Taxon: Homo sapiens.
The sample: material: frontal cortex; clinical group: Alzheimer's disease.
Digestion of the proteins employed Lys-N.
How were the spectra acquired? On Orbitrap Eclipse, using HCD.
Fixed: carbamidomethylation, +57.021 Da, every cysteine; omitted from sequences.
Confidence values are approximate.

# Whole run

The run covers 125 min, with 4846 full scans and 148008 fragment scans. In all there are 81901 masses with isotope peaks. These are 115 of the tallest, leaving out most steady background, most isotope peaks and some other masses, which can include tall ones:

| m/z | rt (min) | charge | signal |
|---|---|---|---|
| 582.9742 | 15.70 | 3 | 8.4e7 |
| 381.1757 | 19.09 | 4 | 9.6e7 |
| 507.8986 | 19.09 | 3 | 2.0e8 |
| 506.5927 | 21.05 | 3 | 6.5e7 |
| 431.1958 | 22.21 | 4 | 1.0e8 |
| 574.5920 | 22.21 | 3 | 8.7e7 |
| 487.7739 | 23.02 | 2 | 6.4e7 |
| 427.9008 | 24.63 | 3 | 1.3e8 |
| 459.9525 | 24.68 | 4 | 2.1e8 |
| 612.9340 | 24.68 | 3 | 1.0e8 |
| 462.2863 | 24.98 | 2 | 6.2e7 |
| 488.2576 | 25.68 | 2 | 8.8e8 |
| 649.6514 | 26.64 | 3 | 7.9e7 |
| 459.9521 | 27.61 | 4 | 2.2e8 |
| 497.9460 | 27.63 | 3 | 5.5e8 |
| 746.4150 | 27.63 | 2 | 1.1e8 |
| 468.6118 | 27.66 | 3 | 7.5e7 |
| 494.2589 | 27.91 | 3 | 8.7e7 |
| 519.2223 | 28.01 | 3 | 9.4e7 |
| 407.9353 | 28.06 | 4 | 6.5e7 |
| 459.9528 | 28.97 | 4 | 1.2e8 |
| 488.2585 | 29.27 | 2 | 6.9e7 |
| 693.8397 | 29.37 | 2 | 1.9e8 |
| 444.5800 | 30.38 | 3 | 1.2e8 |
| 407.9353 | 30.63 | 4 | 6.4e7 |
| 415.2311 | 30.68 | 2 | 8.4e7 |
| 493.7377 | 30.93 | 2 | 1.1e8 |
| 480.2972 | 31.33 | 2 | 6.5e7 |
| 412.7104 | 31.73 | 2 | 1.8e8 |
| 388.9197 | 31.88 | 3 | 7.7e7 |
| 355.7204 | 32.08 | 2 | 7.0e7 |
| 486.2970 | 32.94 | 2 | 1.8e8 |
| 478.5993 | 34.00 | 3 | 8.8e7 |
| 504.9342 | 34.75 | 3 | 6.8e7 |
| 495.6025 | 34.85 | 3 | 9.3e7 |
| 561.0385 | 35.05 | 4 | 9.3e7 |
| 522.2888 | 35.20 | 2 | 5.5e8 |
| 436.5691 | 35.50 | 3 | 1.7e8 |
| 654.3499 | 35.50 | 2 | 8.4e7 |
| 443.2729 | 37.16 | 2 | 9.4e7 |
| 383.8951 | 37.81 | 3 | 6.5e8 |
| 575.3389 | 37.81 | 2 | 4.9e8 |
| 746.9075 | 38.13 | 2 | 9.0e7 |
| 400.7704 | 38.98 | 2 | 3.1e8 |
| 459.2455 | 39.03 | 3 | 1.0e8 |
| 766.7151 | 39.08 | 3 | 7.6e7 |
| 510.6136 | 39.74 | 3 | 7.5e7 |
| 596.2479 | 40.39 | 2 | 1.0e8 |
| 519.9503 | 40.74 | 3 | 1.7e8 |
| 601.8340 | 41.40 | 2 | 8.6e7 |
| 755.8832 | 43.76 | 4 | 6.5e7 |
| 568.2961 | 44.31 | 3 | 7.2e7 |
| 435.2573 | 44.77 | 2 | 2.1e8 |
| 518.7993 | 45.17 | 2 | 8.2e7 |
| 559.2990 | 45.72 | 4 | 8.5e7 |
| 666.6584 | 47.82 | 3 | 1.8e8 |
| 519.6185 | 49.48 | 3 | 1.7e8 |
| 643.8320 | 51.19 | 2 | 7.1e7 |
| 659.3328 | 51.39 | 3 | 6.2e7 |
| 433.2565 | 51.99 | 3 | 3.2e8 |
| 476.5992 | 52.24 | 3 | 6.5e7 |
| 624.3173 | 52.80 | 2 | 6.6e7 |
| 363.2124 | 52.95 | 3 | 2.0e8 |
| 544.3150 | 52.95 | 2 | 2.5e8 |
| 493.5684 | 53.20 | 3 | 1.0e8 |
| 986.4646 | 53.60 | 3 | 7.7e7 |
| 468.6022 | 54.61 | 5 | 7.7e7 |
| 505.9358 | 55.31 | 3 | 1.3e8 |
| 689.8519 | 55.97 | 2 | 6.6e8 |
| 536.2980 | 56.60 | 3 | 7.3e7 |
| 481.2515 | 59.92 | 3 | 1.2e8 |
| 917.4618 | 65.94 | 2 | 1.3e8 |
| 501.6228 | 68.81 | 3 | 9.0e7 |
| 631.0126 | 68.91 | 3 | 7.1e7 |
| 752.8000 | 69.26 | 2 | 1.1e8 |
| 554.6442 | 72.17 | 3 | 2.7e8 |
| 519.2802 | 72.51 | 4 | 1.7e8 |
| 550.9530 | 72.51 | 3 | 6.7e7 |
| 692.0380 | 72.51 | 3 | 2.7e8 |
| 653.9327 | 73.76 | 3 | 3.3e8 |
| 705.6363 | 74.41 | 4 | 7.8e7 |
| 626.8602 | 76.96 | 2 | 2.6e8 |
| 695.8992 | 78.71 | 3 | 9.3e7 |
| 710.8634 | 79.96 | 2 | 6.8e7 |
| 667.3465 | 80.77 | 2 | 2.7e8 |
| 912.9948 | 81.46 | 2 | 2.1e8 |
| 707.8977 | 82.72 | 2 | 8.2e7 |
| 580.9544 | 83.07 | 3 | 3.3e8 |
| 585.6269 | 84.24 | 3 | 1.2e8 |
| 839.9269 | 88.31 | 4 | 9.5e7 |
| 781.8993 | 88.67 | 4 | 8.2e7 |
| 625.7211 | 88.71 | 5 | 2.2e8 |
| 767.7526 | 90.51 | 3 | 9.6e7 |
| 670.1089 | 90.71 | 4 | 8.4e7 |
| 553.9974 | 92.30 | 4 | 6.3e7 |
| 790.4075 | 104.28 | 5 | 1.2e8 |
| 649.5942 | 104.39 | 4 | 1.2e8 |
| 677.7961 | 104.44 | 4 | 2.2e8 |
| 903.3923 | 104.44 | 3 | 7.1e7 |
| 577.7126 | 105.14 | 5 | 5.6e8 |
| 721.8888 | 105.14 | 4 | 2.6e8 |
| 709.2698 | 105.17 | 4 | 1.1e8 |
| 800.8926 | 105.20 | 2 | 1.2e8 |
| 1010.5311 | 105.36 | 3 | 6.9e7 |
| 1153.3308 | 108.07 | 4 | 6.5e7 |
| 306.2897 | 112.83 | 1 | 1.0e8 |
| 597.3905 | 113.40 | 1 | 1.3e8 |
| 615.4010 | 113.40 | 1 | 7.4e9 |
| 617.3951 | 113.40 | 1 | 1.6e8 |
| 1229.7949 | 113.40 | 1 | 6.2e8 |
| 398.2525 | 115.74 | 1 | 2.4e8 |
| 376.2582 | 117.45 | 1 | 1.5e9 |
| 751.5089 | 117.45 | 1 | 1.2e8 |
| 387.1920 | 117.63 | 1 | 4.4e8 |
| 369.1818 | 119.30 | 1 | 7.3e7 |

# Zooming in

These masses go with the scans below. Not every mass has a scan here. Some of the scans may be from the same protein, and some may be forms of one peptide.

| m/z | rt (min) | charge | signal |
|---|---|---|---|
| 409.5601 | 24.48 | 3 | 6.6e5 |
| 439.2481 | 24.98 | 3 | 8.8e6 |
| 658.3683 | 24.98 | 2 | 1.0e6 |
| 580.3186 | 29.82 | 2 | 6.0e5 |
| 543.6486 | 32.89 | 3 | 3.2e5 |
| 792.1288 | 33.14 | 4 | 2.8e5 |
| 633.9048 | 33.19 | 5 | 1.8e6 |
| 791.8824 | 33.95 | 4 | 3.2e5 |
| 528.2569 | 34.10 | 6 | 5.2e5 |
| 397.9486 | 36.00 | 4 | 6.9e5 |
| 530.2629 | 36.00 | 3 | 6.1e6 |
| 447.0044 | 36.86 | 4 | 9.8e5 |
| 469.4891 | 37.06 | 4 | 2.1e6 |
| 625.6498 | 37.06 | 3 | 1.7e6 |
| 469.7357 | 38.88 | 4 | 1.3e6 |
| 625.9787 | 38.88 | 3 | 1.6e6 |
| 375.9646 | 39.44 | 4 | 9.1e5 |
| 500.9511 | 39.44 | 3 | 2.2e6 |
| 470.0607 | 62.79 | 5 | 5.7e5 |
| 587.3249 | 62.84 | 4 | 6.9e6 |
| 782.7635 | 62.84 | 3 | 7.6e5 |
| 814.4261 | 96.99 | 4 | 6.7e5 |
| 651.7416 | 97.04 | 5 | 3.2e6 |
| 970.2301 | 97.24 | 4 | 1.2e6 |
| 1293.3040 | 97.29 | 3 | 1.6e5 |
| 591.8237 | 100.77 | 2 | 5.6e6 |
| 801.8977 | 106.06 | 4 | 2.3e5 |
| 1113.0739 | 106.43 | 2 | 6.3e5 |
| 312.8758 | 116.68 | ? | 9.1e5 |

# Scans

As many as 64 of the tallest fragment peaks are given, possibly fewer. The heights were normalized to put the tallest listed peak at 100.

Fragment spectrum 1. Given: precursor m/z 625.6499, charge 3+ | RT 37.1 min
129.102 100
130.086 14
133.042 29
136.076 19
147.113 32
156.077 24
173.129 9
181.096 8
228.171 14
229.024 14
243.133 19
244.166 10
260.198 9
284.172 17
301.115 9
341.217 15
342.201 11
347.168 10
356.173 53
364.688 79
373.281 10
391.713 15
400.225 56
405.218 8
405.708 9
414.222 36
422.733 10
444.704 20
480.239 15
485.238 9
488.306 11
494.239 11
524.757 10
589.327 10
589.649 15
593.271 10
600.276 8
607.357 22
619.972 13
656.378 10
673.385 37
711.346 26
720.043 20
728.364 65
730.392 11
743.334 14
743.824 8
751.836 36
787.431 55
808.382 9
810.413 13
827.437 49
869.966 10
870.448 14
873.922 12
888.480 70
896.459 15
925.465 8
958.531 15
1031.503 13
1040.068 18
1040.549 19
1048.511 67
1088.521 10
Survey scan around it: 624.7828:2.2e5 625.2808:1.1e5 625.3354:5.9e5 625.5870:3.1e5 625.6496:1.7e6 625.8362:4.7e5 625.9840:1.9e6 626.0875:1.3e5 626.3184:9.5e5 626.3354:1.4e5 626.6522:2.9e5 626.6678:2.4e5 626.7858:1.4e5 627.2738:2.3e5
First choice: KDRVNDVCTNGQDLIK
Match confidence: very strong
Next best: none in contention
Ions assigned: 129.102 y1-H2O+ | 364.688 b6++ | 888.480 y8+ | 1048.511 y9+ | 728.364 b6+ | 400.225 b3+ | 787.431 y7+ | 356.173 b6-NH3++ | 827.437 b7+ | 673.385 y6+ | 751.836 b13++ | 414.222 b7++ | 147.113 y1+ | 133.042 immonium C(cam) | 711.346 b6-NH3+ | 130.086 y1-NH3+ | 619.972 parent-NH3+++ | 810.413 b7-NH3+ | 873.922 y15++ | 494.239 b8++ | 342.201 int. DLI | 488.306 y4+ | 593.271 b10-NH3++ | 373.281 y3+ | 524.757 y9++ | 1088.521 b9+ | 301.115 int. GQD | 808.382 b14++ | 260.198 y2+ | 485.238 b8-H2O++ | 405.708 b7-NH3++ | 405.218 b7-H2O++

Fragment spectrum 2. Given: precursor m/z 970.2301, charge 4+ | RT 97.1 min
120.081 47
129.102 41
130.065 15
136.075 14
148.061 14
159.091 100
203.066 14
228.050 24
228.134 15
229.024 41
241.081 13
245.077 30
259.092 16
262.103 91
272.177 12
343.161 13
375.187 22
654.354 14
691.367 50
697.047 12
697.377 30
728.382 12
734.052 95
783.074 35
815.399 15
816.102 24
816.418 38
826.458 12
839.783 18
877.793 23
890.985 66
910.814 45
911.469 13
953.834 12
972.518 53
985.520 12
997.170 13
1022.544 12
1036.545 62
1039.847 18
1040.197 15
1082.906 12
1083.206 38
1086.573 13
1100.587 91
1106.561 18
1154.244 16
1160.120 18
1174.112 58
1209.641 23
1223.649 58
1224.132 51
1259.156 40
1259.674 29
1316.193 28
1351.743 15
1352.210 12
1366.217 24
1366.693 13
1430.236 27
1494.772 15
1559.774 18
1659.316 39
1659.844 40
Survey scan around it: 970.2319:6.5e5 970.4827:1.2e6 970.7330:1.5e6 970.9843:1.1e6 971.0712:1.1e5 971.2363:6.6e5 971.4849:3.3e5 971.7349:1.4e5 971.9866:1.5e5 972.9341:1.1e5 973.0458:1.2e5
First choice: KQLAAARGQRLEESLEYQQFVANVEEEEAWINE
Match confidence: very strong
Next best: none in contention
Ions assigned: 159.091 immonium W | 734.052 b19+++ | 262.103 y2+ | 1100.587 b19++ | 890.985 b16++ | 1036.545 b18++ | 1223.649 b21++ | 1174.112 b20++ | 972.518 b17++ | 691.367 b18+++ | 120.081 b2-H2O++ | 910.814 b24+++ | 1259.156 b22++ | 1659.316 b29++ | 783.074 b20+++ | 245.077 y2-NH3+ | 1316.193 b23++ | 1430.236 b25++ | 816.102 b21+++ | 877.793 b23+++ | 375.187 y3+ | 839.783 b22+++ | 1106.561 b29+++ | 1039.847 b27+++ | 259.092 int. EE | 1494.772 b26++ | 228.134 int. IN | 148.061 y1+ | 136.075 immonium Y | 241.081 int. EE-H2O | 343.161 int. NVE | 826.458 b15++ | 953.834 b25+++

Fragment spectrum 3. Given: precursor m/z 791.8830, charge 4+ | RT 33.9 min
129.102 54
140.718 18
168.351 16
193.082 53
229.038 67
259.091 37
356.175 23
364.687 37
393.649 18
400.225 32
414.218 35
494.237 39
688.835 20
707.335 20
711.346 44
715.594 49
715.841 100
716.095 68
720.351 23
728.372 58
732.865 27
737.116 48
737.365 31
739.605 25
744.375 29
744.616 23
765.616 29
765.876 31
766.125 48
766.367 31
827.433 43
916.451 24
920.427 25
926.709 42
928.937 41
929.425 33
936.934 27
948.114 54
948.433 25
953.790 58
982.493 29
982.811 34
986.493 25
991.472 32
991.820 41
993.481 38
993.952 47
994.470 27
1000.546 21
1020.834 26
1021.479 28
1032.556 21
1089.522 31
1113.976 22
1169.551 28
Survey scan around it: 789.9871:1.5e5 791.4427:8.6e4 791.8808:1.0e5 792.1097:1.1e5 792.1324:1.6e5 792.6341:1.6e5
Against scan 1, the neutral mass is about 1289.58 Da heavier. Shared peaks include scan 1's b3+, b6+, b6++, b7+, b7++ and b8++. Shifted by that mass, divided by the ion's charge: scan 1's y9++ to 1169.551 (y20++ here).
First choice: KDRVNDVCTNGQDLIKKNNHHEENISS
Match confidence: weak
Next best: none in contention
Ions assigned: 728.372 b6+ | 953.790 b24+++ | 193.082 y2+ | 711.346 b6-NH3+ | 827.433 b7+ | 494.237 b8++ | 364.687 b6++ | 414.218 b7++ | 991.472 b25+++ | 400.225 b3+ | 1089.522 y19++ | 1169.551 y20++ | 356.175 b6-NH3++

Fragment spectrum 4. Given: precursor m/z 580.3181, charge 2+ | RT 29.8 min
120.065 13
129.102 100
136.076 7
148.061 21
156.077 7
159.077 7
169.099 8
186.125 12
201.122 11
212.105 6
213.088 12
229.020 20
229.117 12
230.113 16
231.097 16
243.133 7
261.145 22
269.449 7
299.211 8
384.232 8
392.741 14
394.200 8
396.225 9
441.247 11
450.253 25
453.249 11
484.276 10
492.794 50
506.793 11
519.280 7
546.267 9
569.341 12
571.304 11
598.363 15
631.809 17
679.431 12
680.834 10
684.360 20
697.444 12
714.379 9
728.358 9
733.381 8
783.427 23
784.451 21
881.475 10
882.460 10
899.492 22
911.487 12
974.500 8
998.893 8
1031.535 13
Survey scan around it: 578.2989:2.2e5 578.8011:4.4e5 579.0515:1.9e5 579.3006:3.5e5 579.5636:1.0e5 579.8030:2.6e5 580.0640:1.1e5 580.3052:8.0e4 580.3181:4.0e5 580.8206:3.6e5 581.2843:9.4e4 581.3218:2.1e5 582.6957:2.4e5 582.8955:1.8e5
First choice: KGLNGKVSDLE
Match confidence: very strong
Next best: none in contention
Ions assigned: 450.253 b9++ | 261.145 y2+ | 899.492 b9+ | 148.061 y1+ | 598.363 b6+ | 392.741 b8++ | 1031.535 y10+ | 697.444 b7+ | 186.125 b2+ | 679.431 b7-H2O+ | 441.247 b9-H2O++ | 571.304 parent-H2O++ | 506.793 b10++ | 453.249 b5-NH3+ | 882.460 b9-NH3+ | 881.475 b9-H2O+ | 396.225 b4-NH3+ | 169.099 b2-NH3+ | 974.500 y9+ | 299.211 b3+ | 243.133 y2-H2O+

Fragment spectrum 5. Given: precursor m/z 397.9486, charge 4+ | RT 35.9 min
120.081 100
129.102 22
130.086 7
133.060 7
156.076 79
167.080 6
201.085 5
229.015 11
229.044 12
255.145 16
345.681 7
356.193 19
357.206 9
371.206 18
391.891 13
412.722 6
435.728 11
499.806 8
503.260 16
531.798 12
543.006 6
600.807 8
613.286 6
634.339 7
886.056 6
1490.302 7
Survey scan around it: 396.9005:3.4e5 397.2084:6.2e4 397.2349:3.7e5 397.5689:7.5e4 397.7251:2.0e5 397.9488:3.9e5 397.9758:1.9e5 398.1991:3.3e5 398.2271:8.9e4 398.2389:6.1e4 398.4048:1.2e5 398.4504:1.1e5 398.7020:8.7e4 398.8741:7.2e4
First choice: KKHEAFETDFTVH
Match confidence: very strong
Next best: none in contention
Ions assigned: 120.081 immonium F | 156.076 y1+ | 129.102 b2++ | 356.193 y3+ | 371.206 b6++ | 255.145 y2+ | 503.260 y4+ | 435.728 b7++ | 201.085 int. EA

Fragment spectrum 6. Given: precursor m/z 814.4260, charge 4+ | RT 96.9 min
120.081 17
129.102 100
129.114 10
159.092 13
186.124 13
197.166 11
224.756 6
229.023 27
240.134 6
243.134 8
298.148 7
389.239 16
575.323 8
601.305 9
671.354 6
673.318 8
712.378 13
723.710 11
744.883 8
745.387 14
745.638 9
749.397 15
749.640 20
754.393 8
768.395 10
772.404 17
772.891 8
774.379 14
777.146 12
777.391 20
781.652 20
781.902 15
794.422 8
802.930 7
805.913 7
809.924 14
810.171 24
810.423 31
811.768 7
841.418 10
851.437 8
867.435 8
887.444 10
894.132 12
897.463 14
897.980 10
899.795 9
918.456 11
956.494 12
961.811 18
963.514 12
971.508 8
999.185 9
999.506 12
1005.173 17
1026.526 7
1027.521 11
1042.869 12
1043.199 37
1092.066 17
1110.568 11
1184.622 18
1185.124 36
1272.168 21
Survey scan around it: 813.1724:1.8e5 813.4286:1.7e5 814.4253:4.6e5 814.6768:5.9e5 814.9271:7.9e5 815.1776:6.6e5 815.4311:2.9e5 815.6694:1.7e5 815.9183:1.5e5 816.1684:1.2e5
First choice: KLSDDNTIGKEEIQQRLAQFVEHWKEL
Match confidence: strong
Next best: none in contention
Ions assigned: 1043.199 y26+++ 13C | 1185.124 y19++ 13C | 810.423 parent-NH3++++ 13C | 810.171 parent-NH3++++ | 1272.168 b22++ | 777.391 b14-H2O++ | 1184.622 y19++ | 120.081 immonium F | 1092.066 y17++ | 772.404 b20+++ | 1005.173 y25+++ | 389.239 y3+ | 897.463 y14-H2O++ | 809.924 parent-H2O++++ | 712.378 y5+ | 159.092 immonium W | 1042.869 y26+++ | 894.132 b23+++ | 897.980 y14-NH3++ | 887.444 b8+ | 129.114 immonium R | 841.418 y6+ | 601.305 b11++ | 673.318 b6+ | 575.323 y4+ | 243.134 y2-H2O+

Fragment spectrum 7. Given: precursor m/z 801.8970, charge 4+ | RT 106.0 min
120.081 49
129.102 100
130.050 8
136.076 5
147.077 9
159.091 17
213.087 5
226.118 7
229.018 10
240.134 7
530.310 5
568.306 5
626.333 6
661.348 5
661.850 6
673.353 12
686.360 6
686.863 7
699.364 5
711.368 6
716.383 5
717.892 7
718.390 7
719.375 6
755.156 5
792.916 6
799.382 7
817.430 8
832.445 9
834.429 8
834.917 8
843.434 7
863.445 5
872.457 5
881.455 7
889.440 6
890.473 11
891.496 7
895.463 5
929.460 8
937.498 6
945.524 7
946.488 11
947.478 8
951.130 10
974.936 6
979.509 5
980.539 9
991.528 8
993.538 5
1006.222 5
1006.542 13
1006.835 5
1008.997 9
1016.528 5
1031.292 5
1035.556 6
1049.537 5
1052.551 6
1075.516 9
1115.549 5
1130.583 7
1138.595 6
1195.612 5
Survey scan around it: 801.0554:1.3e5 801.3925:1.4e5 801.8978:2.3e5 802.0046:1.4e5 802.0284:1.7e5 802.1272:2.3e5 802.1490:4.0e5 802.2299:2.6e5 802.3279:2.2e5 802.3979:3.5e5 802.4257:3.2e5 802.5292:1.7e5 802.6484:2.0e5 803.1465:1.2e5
First choice: KSFRVASNPYTWFTMEALEETWRNLQ
Match confidence: strong
Next best: none in contention
Ions assigned: 120.081 immonium F | 159.091 immonium W | 946.488 y7+ | 890.473 b8+ | 147.077 y1+ | 1008.997 b17++ | 1075.516 y8+ | 834.429 b14-H2O++ | 817.430 y6+ | 834.917 b14-NH3++ | 929.460 y7-NH3+ | 130.050 y1-NH3+ | 843.434 b14++ | 626.333 b11++ | 792.916 b13++ | 719.375 b12++ | 699.364 y5-NH3+ | 136.076 immonium Y | 716.383 y5+ | 872.457 b8-H2O+ | 530.310 y4+

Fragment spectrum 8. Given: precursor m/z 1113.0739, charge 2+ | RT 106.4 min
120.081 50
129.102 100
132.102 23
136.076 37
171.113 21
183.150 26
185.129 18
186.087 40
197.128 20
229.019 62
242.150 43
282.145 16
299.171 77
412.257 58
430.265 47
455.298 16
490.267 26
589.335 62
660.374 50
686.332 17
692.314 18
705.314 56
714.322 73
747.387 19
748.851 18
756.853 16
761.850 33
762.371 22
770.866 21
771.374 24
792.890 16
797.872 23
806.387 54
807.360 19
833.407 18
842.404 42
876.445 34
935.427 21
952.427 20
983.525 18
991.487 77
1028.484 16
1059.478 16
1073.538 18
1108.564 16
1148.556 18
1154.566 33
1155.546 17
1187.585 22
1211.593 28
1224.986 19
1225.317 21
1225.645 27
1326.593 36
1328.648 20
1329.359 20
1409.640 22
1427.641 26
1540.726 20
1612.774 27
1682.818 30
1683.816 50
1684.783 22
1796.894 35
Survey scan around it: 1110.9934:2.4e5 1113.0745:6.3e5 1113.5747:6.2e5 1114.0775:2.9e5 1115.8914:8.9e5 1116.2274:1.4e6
First choice: KM[Oxidation]TLVASEDYGDTLAAIQGLL
Match confidence: very strong
Next best: none in contention
Ions assigned: 991.487 b9+ | 299.171 int. IQG | 714.322 b13++ | 589.335 b5+ | 412.257 y4-H2O+ | 705.314 b13-H2O++ | 806.387 b15++ | 660.374 b6+ | 1683.816 b16+ 13C | 430.265 y4+ | 136.076 immonium Y | 1326.593 b12+ | 876.445 b8+ | 761.850 b14-H2O++ | 1682.818 b16+ | 1427.641 b13+ | 490.267 b4+ | 771.374 b14++ 13C | 797.872 b15-NH3++ | 132.102 y1+ | 1409.640 b13-H2O+ | 770.866 b14++ | 1540.726 b14+

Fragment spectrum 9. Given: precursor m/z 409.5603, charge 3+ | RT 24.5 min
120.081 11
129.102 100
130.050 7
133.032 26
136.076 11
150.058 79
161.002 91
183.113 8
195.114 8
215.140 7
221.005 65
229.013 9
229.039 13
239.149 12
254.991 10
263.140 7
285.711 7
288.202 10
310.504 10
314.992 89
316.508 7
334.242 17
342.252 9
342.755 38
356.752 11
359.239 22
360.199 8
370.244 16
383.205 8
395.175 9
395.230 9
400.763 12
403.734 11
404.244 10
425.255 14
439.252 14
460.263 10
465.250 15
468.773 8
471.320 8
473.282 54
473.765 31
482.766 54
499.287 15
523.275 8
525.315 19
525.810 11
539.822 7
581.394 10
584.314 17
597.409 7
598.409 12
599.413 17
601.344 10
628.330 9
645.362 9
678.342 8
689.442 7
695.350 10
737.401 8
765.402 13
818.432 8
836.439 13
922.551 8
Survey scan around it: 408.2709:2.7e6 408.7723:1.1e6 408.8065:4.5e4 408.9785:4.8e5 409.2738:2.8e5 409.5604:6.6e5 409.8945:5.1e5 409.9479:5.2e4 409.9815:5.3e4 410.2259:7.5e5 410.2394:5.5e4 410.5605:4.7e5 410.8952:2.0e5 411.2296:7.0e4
First choice: KAIEARHASLM
Match confidence: strong
Next best: none in contention
Ions assigned: 150.058 y1+ | 482.766 b9++ | 473.765 b9-H2O++ | 439.252 b8++ | 403.734 b7++ | 183.113 b2-NH3+ | 263.140 y2+

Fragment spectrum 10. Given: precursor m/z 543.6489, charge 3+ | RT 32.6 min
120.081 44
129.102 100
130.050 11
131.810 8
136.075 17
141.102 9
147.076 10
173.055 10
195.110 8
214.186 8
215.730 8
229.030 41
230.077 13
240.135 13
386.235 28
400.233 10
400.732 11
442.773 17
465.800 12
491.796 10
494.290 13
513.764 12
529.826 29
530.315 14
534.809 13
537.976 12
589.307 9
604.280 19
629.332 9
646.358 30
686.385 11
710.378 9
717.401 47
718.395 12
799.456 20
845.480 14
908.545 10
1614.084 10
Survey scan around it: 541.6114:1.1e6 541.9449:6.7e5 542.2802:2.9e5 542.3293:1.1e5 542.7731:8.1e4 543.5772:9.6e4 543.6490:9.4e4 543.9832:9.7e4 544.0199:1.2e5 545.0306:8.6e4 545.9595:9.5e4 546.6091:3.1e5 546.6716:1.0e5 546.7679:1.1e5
First choice: KRWSQLLANSAARK
Match confidence: strong
Next best: none in contention
Ions assigned: 129.102 y1-H2O+ | 717.401 y7+ | 646.358 y6+ | 799.456 b6+ | 537.976 parent-NH3+++ | 400.732 b6++ 13C | 686.385 b5+ | 400.233 b6++ | 629.332 y6-NH3+

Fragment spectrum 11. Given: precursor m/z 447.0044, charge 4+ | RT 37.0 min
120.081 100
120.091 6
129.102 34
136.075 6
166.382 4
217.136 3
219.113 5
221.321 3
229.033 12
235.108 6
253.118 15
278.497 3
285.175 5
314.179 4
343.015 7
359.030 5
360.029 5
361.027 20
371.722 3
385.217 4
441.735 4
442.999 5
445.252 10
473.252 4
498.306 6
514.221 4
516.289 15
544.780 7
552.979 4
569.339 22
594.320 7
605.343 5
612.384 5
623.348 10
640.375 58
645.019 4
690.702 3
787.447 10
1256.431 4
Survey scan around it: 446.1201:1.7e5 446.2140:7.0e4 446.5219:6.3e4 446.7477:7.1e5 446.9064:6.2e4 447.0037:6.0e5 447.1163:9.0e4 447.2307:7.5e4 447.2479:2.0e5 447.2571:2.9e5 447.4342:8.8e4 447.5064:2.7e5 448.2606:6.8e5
First choice: KGLNGKVSDLEKAAAQR
Match confidence: strong
Next best: none in contention
Ions assigned: 516.289 y5+ | 445.252 y4+ | 544.780 y10++ | 594.320 y11++ | 552.979 y16+++ | 314.179 y6-NH3++ | 441.735 b9-NH3++

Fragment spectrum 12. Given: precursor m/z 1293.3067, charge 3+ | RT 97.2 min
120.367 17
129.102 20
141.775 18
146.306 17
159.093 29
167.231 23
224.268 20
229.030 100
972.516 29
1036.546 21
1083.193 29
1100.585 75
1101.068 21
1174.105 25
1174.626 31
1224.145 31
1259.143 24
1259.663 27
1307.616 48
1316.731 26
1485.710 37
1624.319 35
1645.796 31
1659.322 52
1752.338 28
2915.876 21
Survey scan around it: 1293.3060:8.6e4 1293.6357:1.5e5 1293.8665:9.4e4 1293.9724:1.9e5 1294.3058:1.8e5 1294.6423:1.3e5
Same neutral mass as scan 2, at another charge and at about the same time. The peaks in common include that scan's b17++, b18++, b19++, b20++, b22++ and b29++.
First choice: KQLAAARGQRLEESLEYQQFVANVEEEEAWINE
Match confidence: weak
Next best: none in contention
Ions assigned: 1100.585 b19++ | 1659.322 b29++ | 159.093 immonium W | 972.516 b17++ | 1752.338 b30++ | 1174.105 b20++ | 1259.143 b22++ | 1036.546 b18++

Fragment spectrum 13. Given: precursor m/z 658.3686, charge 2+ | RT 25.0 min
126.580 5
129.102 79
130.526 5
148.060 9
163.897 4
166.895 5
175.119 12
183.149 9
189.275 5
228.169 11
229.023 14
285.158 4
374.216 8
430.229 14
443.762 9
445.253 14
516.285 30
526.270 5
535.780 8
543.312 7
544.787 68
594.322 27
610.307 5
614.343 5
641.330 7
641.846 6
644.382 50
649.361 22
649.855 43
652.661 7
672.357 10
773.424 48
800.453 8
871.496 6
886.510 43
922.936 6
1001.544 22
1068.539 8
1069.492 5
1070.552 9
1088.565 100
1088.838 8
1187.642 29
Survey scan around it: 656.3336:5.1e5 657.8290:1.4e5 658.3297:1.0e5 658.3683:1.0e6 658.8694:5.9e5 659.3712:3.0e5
Relative to scan 11, this peptide measures about 469.27 Da lighter. Shared peaks include that scan's y4+, y5+, y10++ and y11++.
First choice: KVSDLEKAAAQR
Match confidence: very strong
Next best: none in contention
Ions assigned: 1088.565 y10+ | 544.787 y10++ | 644.382 y6+ | 773.424 y7+ | 886.510 y8+ | 649.855 parent-NH3++ | 516.285 y5+ | 1187.642 y11+ | 594.322 y11++ | 649.361 parent-H2O++ | 1001.544 y9+ | 445.253 y4+ | 430.229 b4+ | 175.119 y1+ | 228.169 b2+ | 672.357 b6+ | 1070.552 y10-H2O+ | 443.762 y8++ | 535.780 y10-H2O++ | 800.453 b7+ | 374.216 y3+ | 543.312 b5+ | 871.496 b8+

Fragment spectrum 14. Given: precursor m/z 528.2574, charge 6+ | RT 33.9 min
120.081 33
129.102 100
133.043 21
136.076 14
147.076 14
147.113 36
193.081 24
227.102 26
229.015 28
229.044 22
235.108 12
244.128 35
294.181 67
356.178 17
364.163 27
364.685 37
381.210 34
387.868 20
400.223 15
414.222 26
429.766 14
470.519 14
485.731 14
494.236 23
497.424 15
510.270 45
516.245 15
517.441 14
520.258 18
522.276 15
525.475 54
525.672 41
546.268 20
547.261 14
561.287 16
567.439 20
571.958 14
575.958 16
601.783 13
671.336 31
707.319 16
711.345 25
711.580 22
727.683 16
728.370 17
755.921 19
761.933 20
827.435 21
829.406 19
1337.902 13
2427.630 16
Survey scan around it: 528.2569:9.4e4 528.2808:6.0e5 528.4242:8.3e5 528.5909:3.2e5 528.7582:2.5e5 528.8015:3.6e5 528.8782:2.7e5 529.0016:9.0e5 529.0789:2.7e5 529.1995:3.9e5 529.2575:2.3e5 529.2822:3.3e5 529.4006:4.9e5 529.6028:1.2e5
Relative to scan 1, the neutral mass is about 1289.57 Da heavier. Recurring here: that scan's b3+, b6+, b6++, b7+, b7++ and b8++.
First choice: KDRVNDVCTNGQDLIKKNNHHEENISS
Match confidence: strong
Next best: none in contention
Ions assigned: 364.685 b6++ | 244.128 b2+ | 227.102 b2-NH3+ | 414.222 b7++ | 711.345 b6-NH3+ | 193.081 y2+ | 494.236 b8++ | 133.043 immonium C(cam) | 827.435 b7+ | 356.178 b6-NH3++ | 728.370 b6+ | 400.223 b3+ | 485.731 b8-NH3++ | 601.783 b10++

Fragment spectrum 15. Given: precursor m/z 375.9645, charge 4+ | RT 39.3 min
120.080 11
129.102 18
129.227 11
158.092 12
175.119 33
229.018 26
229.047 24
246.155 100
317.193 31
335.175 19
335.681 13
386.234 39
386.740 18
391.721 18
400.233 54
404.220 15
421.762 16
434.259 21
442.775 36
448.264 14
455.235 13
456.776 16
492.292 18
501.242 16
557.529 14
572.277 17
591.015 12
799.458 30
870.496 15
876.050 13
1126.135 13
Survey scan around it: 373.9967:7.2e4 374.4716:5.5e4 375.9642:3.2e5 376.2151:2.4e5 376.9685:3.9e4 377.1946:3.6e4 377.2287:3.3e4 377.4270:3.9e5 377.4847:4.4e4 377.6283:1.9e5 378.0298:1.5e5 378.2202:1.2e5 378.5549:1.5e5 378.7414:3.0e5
First choice: KRWSQLLANSAAR
Match confidence: very strong
Next best: none in contention
Ions assigned: 246.155 y2+ | 400.233 b6++ | 175.119 y1+ | 317.193 y3+ | 799.458 b6+ | 335.175 b5-NH3++ | 391.721 b6-NH3++ | 492.292 b8++ | 572.277 y6-NH3+ | 501.242 y5-NH3+ | 456.776 b7++ | 404.220 y4+ | 448.264 b7-NH3++ | 158.092 y1-NH3+

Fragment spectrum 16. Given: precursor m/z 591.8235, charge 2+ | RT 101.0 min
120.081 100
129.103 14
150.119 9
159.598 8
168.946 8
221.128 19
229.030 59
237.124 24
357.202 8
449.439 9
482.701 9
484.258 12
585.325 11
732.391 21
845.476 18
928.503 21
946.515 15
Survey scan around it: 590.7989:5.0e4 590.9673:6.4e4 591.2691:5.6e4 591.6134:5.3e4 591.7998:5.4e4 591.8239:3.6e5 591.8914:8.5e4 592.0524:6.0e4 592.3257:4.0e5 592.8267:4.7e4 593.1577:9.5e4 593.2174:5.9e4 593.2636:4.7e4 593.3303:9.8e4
First choice: KVEDLFLTFA
Match confidence: strong
Next best: none in contention
Ions assigned: 120.081 immonium F | 237.124 y2+ | 732.391 b6+ | 845.476 b7+ | 946.515 b8+ | 585.325 b5+

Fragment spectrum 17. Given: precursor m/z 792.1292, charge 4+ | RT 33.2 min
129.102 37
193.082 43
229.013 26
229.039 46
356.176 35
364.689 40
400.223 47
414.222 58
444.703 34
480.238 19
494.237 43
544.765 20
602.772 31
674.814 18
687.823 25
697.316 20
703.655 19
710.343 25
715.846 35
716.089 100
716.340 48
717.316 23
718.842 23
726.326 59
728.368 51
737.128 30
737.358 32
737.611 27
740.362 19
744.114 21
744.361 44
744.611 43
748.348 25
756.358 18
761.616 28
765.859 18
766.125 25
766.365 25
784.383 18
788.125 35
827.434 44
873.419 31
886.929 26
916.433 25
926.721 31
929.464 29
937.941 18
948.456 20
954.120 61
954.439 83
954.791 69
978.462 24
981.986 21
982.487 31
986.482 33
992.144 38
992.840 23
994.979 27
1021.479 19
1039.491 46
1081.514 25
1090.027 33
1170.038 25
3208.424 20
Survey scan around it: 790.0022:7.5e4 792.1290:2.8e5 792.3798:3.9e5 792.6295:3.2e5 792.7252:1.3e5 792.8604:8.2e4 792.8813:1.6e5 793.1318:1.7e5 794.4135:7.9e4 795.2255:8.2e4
Relative to scan 14, this peptide measures about 0.99 Da heavier. The peaks in common include that scan's b3+, b6+, b6++, b7+, b7++, b8++ and y2+.
First choice: KDRVNDVCTN[Deamidated]GQDLIKKNNHHEENISS
Match confidence: strong
Next best: none in contention
Ions assigned: 954.120 b24+++ | 414.222 b7++ | 728.368 b6+ | 400.223 b3+ | 1039.491 y18++ | 827.434 b7+ | 193.082 y2+ | 494.237 b8++ | 364.689 b6++ | 356.176 b6-NH3++ | 1090.027 y19++ | 982.487 y17++ 13C | 929.464 b16++ | 1081.514 y19-NH3++ | 1170.038 y20++ | 710.343 y12-NH3++ | 718.842 y12++ | 981.986 y17++ | 544.765 b9++ | 784.383 b20+++

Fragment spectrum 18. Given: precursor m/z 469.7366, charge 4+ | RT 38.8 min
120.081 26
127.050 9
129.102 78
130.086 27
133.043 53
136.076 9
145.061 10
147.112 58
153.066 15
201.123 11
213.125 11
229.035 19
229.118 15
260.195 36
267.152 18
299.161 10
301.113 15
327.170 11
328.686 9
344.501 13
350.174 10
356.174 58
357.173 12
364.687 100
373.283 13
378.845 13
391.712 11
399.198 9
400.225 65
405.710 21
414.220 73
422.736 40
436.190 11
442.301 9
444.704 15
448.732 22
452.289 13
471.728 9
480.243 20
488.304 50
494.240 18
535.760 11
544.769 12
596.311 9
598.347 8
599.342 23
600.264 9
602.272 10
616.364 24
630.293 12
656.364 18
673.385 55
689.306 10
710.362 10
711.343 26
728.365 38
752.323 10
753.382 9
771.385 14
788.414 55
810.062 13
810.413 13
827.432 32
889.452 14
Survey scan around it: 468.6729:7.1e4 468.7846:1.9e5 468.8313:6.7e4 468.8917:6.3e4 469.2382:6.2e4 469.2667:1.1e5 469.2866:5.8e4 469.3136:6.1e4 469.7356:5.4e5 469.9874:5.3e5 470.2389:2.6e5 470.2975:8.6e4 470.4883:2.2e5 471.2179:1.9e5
Against scan 1, this peptide measures about 0.99 Da heavier. Recurring here: that scan's b7+, b7++, b8++, y1+, y2+, y3+, y4+ and y6+. Moved by the same mass, divided by the ion's charge: scan 1's b13++ to 752.323, y7+ to 788.414, y8+ to 889.452.
First choice: KDRVNDVCTN[Deamidated]GQDLIK
Match confidence: very strong
Next best: none in contention
Ions assigned: 364.687 b6++ | 129.102 y1-H2O+ | 414.220 b7++ | 400.225 b3+ | 356.174 b6-NH3++ | 147.112 y1+ | 788.414 y7+ | 673.385 y6+ | 133.043 immonium C(cam) | 488.304 y4+ | 728.365 b6+ | 260.195 y2+ | 827.432 b7+ | 130.086 y1-NH3+ | 711.343 b6-NH3+ | 616.364 y5+ | 599.342 y5-NH3+ | 405.710 b7-NH3++ | 656.364 y6-NH3+ | 494.240 b8++ | 229.118 int. DL | 301.113 int. N[Deamidated]GQ | 771.385 y7-NH3+ | 889.452 y8+ | 373.283 y3+ | 810.413 b7-NH3+ | 357.173 int. QDL | 535.760 b9-H2O++ | 201.123 int. DL-CO | 752.323 b13++ | 710.362 b6-H2O+ | 602.272 b10++ | 689.306 y12++ | 596.311 b5-NH3+ | 328.686 y6-NH3++ | 598.347 y5-H2O+

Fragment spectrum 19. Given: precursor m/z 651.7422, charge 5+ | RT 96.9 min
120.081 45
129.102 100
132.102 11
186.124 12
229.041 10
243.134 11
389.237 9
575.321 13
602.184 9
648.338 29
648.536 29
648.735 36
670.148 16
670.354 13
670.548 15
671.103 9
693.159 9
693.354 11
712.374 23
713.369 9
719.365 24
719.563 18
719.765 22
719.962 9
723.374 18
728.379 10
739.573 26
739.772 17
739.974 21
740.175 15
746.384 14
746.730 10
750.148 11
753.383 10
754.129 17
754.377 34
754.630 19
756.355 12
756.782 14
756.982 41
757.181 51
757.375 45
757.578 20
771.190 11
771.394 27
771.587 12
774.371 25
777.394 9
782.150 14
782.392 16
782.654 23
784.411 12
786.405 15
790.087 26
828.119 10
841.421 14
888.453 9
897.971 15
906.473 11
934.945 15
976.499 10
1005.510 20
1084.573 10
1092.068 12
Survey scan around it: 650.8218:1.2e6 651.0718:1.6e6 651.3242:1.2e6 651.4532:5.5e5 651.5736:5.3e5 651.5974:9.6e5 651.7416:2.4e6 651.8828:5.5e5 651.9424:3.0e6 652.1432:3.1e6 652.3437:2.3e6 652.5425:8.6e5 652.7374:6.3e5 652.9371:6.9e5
Same neutral mass as scan 6, in a different charge state and at about the same time. The peaks in common include that scan's y3+, y4+, y5+, y6+ and y17++.
First choice: KLSDDNTIGKEEIQQRLAQFVEHWKEL
Match confidence: strong
Next best: none in contention
Ions assigned: 120.081 immonium F | 648.735 parent-NH3^5 13C2 | 648.338 parent-NH3^5 | 648.536 parent-NH3^5 13C | 790.087 y19+++ | 774.371 b7+ | 712.374 y5+ | 723.374 b19+++ | 897.971 y14-NH3++ | 786.405 b14++ | 841.421 y6+ | 575.321 y4+ | 1092.068 y17++ | 756.355 b7-H2O+ | 132.102 y1+ | 243.134 y2-H2O+ | 906.473 y14++ | 728.379 y17+++ | 1084.573 b19++ | 976.499 b17-NH3++ | 777.394 b14-H2O++ | 389.237 y3+ | 713.369 b13-H2O++

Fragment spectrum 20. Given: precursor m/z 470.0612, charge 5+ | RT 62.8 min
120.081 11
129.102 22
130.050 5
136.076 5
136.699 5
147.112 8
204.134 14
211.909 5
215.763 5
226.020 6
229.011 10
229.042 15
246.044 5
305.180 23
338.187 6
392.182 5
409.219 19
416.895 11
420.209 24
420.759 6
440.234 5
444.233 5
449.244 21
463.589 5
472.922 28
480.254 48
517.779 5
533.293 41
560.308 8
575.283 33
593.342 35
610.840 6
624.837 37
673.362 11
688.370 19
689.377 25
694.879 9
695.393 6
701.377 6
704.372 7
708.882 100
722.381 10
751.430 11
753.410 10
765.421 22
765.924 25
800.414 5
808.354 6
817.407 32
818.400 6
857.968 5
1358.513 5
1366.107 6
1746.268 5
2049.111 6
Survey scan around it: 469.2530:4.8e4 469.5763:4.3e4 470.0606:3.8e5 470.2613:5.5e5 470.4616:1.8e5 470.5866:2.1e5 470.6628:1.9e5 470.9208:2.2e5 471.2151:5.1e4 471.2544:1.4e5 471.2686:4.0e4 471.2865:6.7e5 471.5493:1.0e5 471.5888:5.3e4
First choice: KRLEAELAAHEPAIQGVLDTGK
Match confidence: very strong
Next best: none in contention
Ions assigned: 708.882 b13++ | 533.293 y5+ | 624.837 b11++ | 472.922 b13+++ | 689.377 y7+ | 765.924 b14++ 13C | 420.209 y4+ | 305.180 y3+ | 129.102 y1-H2O+ | 765.421 b14++ | 449.244 b12+++ | 409.219 y8++ | 204.134 y2+ | 673.362 b12++ | 416.895 b11+++ | 560.308 b10++ | 147.112 y1+ | 800.414 y8-NH3+ | 857.968 b16++

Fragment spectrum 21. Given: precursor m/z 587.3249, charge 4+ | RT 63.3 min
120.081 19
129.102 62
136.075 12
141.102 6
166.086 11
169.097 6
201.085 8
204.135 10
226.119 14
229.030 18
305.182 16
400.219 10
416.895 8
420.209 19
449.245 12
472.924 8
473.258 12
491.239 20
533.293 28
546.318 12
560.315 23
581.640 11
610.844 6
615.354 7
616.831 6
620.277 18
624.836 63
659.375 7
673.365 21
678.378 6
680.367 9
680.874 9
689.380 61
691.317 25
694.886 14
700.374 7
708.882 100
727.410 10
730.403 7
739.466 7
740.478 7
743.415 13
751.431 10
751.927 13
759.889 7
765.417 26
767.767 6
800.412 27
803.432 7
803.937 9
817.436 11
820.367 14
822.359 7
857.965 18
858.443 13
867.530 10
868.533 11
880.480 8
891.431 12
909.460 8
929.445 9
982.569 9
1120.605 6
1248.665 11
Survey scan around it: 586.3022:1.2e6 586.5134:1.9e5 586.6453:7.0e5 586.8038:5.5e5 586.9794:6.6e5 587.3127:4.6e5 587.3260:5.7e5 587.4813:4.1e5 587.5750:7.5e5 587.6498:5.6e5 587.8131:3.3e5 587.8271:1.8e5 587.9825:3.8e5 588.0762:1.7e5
The same neutral mass as scan 20, in a different charge state. The peaks in common include that scan's b13+++, b14++, b16++, y2+, y3+, y4+, y5+ and y7+.
First choice: KRLEAELAAHEPAIQGVLDTGK
Match confidence: very strong
Next best: none in contention
Ions assigned: 708.882 b13++ | 624.836 b11++ | 129.102 y1-H2O+ | 689.380 y7+ | 533.293 y5+ | 800.412 y8-NH3+ | 765.417 b14++ | 560.315 b10++ | 673.365 b12++ | 420.209 y4+ | 857.965 b16++ | 305.182 y3+ | 449.245 b12+++ | 473.258 b13+++ 13C | 817.436 y8+ | 1248.665 b11+ | 400.219 y8-H2O++ | 204.135 y2+ | 727.410 b6+ | 982.569 b9+ | 416.895 b11+++ | 472.924 b13+++ | 201.085 int. EA | 700.374 b13-NH3++ | 169.097 int. PA | 141.102 int. PA-CO

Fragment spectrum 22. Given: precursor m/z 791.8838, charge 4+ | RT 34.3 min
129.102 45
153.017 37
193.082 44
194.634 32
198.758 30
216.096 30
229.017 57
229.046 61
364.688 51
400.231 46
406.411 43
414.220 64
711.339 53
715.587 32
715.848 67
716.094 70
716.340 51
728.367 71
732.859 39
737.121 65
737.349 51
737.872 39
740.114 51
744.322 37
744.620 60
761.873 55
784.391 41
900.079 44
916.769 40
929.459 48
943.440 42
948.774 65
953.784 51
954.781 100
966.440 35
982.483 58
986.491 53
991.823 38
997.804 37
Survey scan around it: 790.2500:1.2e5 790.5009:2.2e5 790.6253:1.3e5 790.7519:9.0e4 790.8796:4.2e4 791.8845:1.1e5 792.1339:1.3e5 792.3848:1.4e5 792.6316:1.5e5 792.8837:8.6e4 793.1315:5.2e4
The same neutral mass as scan 14, at another charge and at about the same time. Shared peaks include scan 14's b3+, b6+, b6++, b7++ and y2+.
First choice: KDRVNDVCTNGQDLIKKNNHHEENISS
Match confidence: weak
Next best: none in contention
Ions assigned: 728.367 b6+ | 414.220 b7++ | 711.339 b6-NH3+ | 364.688 b6++ | 953.784 b24+++ | 400.231 b3+ | 193.082 y2+

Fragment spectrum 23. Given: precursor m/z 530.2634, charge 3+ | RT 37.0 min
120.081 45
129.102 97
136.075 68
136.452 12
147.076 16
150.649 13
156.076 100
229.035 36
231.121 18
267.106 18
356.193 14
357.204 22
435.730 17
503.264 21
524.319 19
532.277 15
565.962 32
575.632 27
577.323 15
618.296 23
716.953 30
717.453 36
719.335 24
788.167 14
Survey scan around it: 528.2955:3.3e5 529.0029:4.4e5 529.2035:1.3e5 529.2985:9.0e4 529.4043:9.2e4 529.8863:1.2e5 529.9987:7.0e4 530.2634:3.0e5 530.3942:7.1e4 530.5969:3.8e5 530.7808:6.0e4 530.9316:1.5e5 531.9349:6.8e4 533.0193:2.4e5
Same neutral mass as scan 5, in a different charge state. The peaks in common include that scan's b2++, b7++, y1+, y3+ and y4+.
First choice: KKHEAFETDFTVH
Match confidence: very strong
Next best: none in contention
Ions assigned: 156.076 y1+ | 129.102 b2++ | 120.081 immonium F | 719.335 y6+ | 503.264 y4+ | 267.106 int. HE | 435.730 b7++ | 356.193 y3+

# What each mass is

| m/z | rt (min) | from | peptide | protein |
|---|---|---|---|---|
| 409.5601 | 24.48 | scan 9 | KAIEARHASLM | SPTAN1 |
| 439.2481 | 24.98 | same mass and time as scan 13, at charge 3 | KVSDLEKAAAQR | SPTAN1 |
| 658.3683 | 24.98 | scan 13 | KVSDLEKAAAQR | SPTAN1 |
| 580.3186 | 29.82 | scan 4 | KGLNGKVSDLE | SPTAN1 |
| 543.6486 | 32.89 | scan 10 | KRWSQLLANSAARK | SPTAN1 |
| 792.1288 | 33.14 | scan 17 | KDRVNDVCTN[Deamidated]GQDLIKKNNHHEENISS | SPTAN1 |
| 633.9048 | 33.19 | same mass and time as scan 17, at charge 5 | KDRVNDVCTN[Deamidated]GQDLIKKNNHHEENISS | SPTAN1 |
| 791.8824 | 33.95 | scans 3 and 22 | KDRVNDVCTNGQDLIKKNNHHEENISS (uncertain) | SPTAN1, if the peptide is right |
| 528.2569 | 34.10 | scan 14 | KDRVNDVCTNGQDLIKKNNHHEENISS | SPTAN1 |
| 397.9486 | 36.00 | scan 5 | KKHEAFETDFTVH | SPTAN1 |
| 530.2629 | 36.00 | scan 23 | KKHEAFETDFTVH | SPTAN1 |
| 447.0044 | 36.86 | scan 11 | KGLNGKVSDLEKAAAQR | SPTAN1 |
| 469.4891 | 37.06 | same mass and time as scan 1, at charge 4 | KDRVNDVCTNGQDLIK | SPTAN1 |
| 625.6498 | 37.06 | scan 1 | KDRVNDVCTNGQDLIK | SPTAN1 |
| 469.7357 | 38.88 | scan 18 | KDRVNDVCTN[Deamidated]GQDLIK | SPTAN1 |
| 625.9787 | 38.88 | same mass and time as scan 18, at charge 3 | KDRVNDVCTN[Deamidated]GQDLIK | SPTAN1 |
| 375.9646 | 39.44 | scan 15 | KRWSQLLANSAAR | SPTAN1 |
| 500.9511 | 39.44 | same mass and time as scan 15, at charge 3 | KRWSQLLANSAAR | SPTAN1 |
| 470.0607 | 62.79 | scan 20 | KRLEAELAAHEPAIQGVLDTGK | SPTAN1 |
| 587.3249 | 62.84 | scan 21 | KRLEAELAAHEPAIQGVLDTGK | SPTAN1 |
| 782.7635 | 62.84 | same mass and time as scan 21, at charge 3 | KRLEAELAAHEPAIQGVLDTGK | SPTAN1 |
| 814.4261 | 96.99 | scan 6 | KLSDDNTIGKEEIQQRLAQFVEHWKEL | SPTAN1 |
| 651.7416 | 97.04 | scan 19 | KLSDDNTIGKEEIQQRLAQFVEHWKEL | SPTAN1 |
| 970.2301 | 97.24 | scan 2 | KQLAAARGQRLEESLEYQQFVANVEEEEAWINE | SPTAN1 |
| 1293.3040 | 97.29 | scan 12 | KQLAAARGQRLEESLEYQQFVANVEEEEAWINE (uncertain) | SPTAN1, if the peptide is right |
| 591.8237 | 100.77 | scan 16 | KVEDLFLTFA | SPTAN1 |
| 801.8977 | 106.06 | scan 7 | KSFRVASNPYTWFTMEALEETWRNLQ | SPTAN1 |
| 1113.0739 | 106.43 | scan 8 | KM[Oxidation]TLVASEDYGDTLAAIQGLL | SPTAN1 |
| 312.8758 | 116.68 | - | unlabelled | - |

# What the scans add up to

- Scans 1, 2, 4, 5, 6, 7, 8, 9, 10, 11, 13, 14, 15, 16, 17, 18, 19, 20, 21 and 23: 15 peptides of Spectrin alpha chain, non-erythrocytic 1 (SPTAN1, Q13813). These scans cover residues 1807-1949, 1952-1968, 2052-2076, 2088-2097 and 2158-2183 of its 2472 residues. Scans 3, 12 and 22 may belong here too.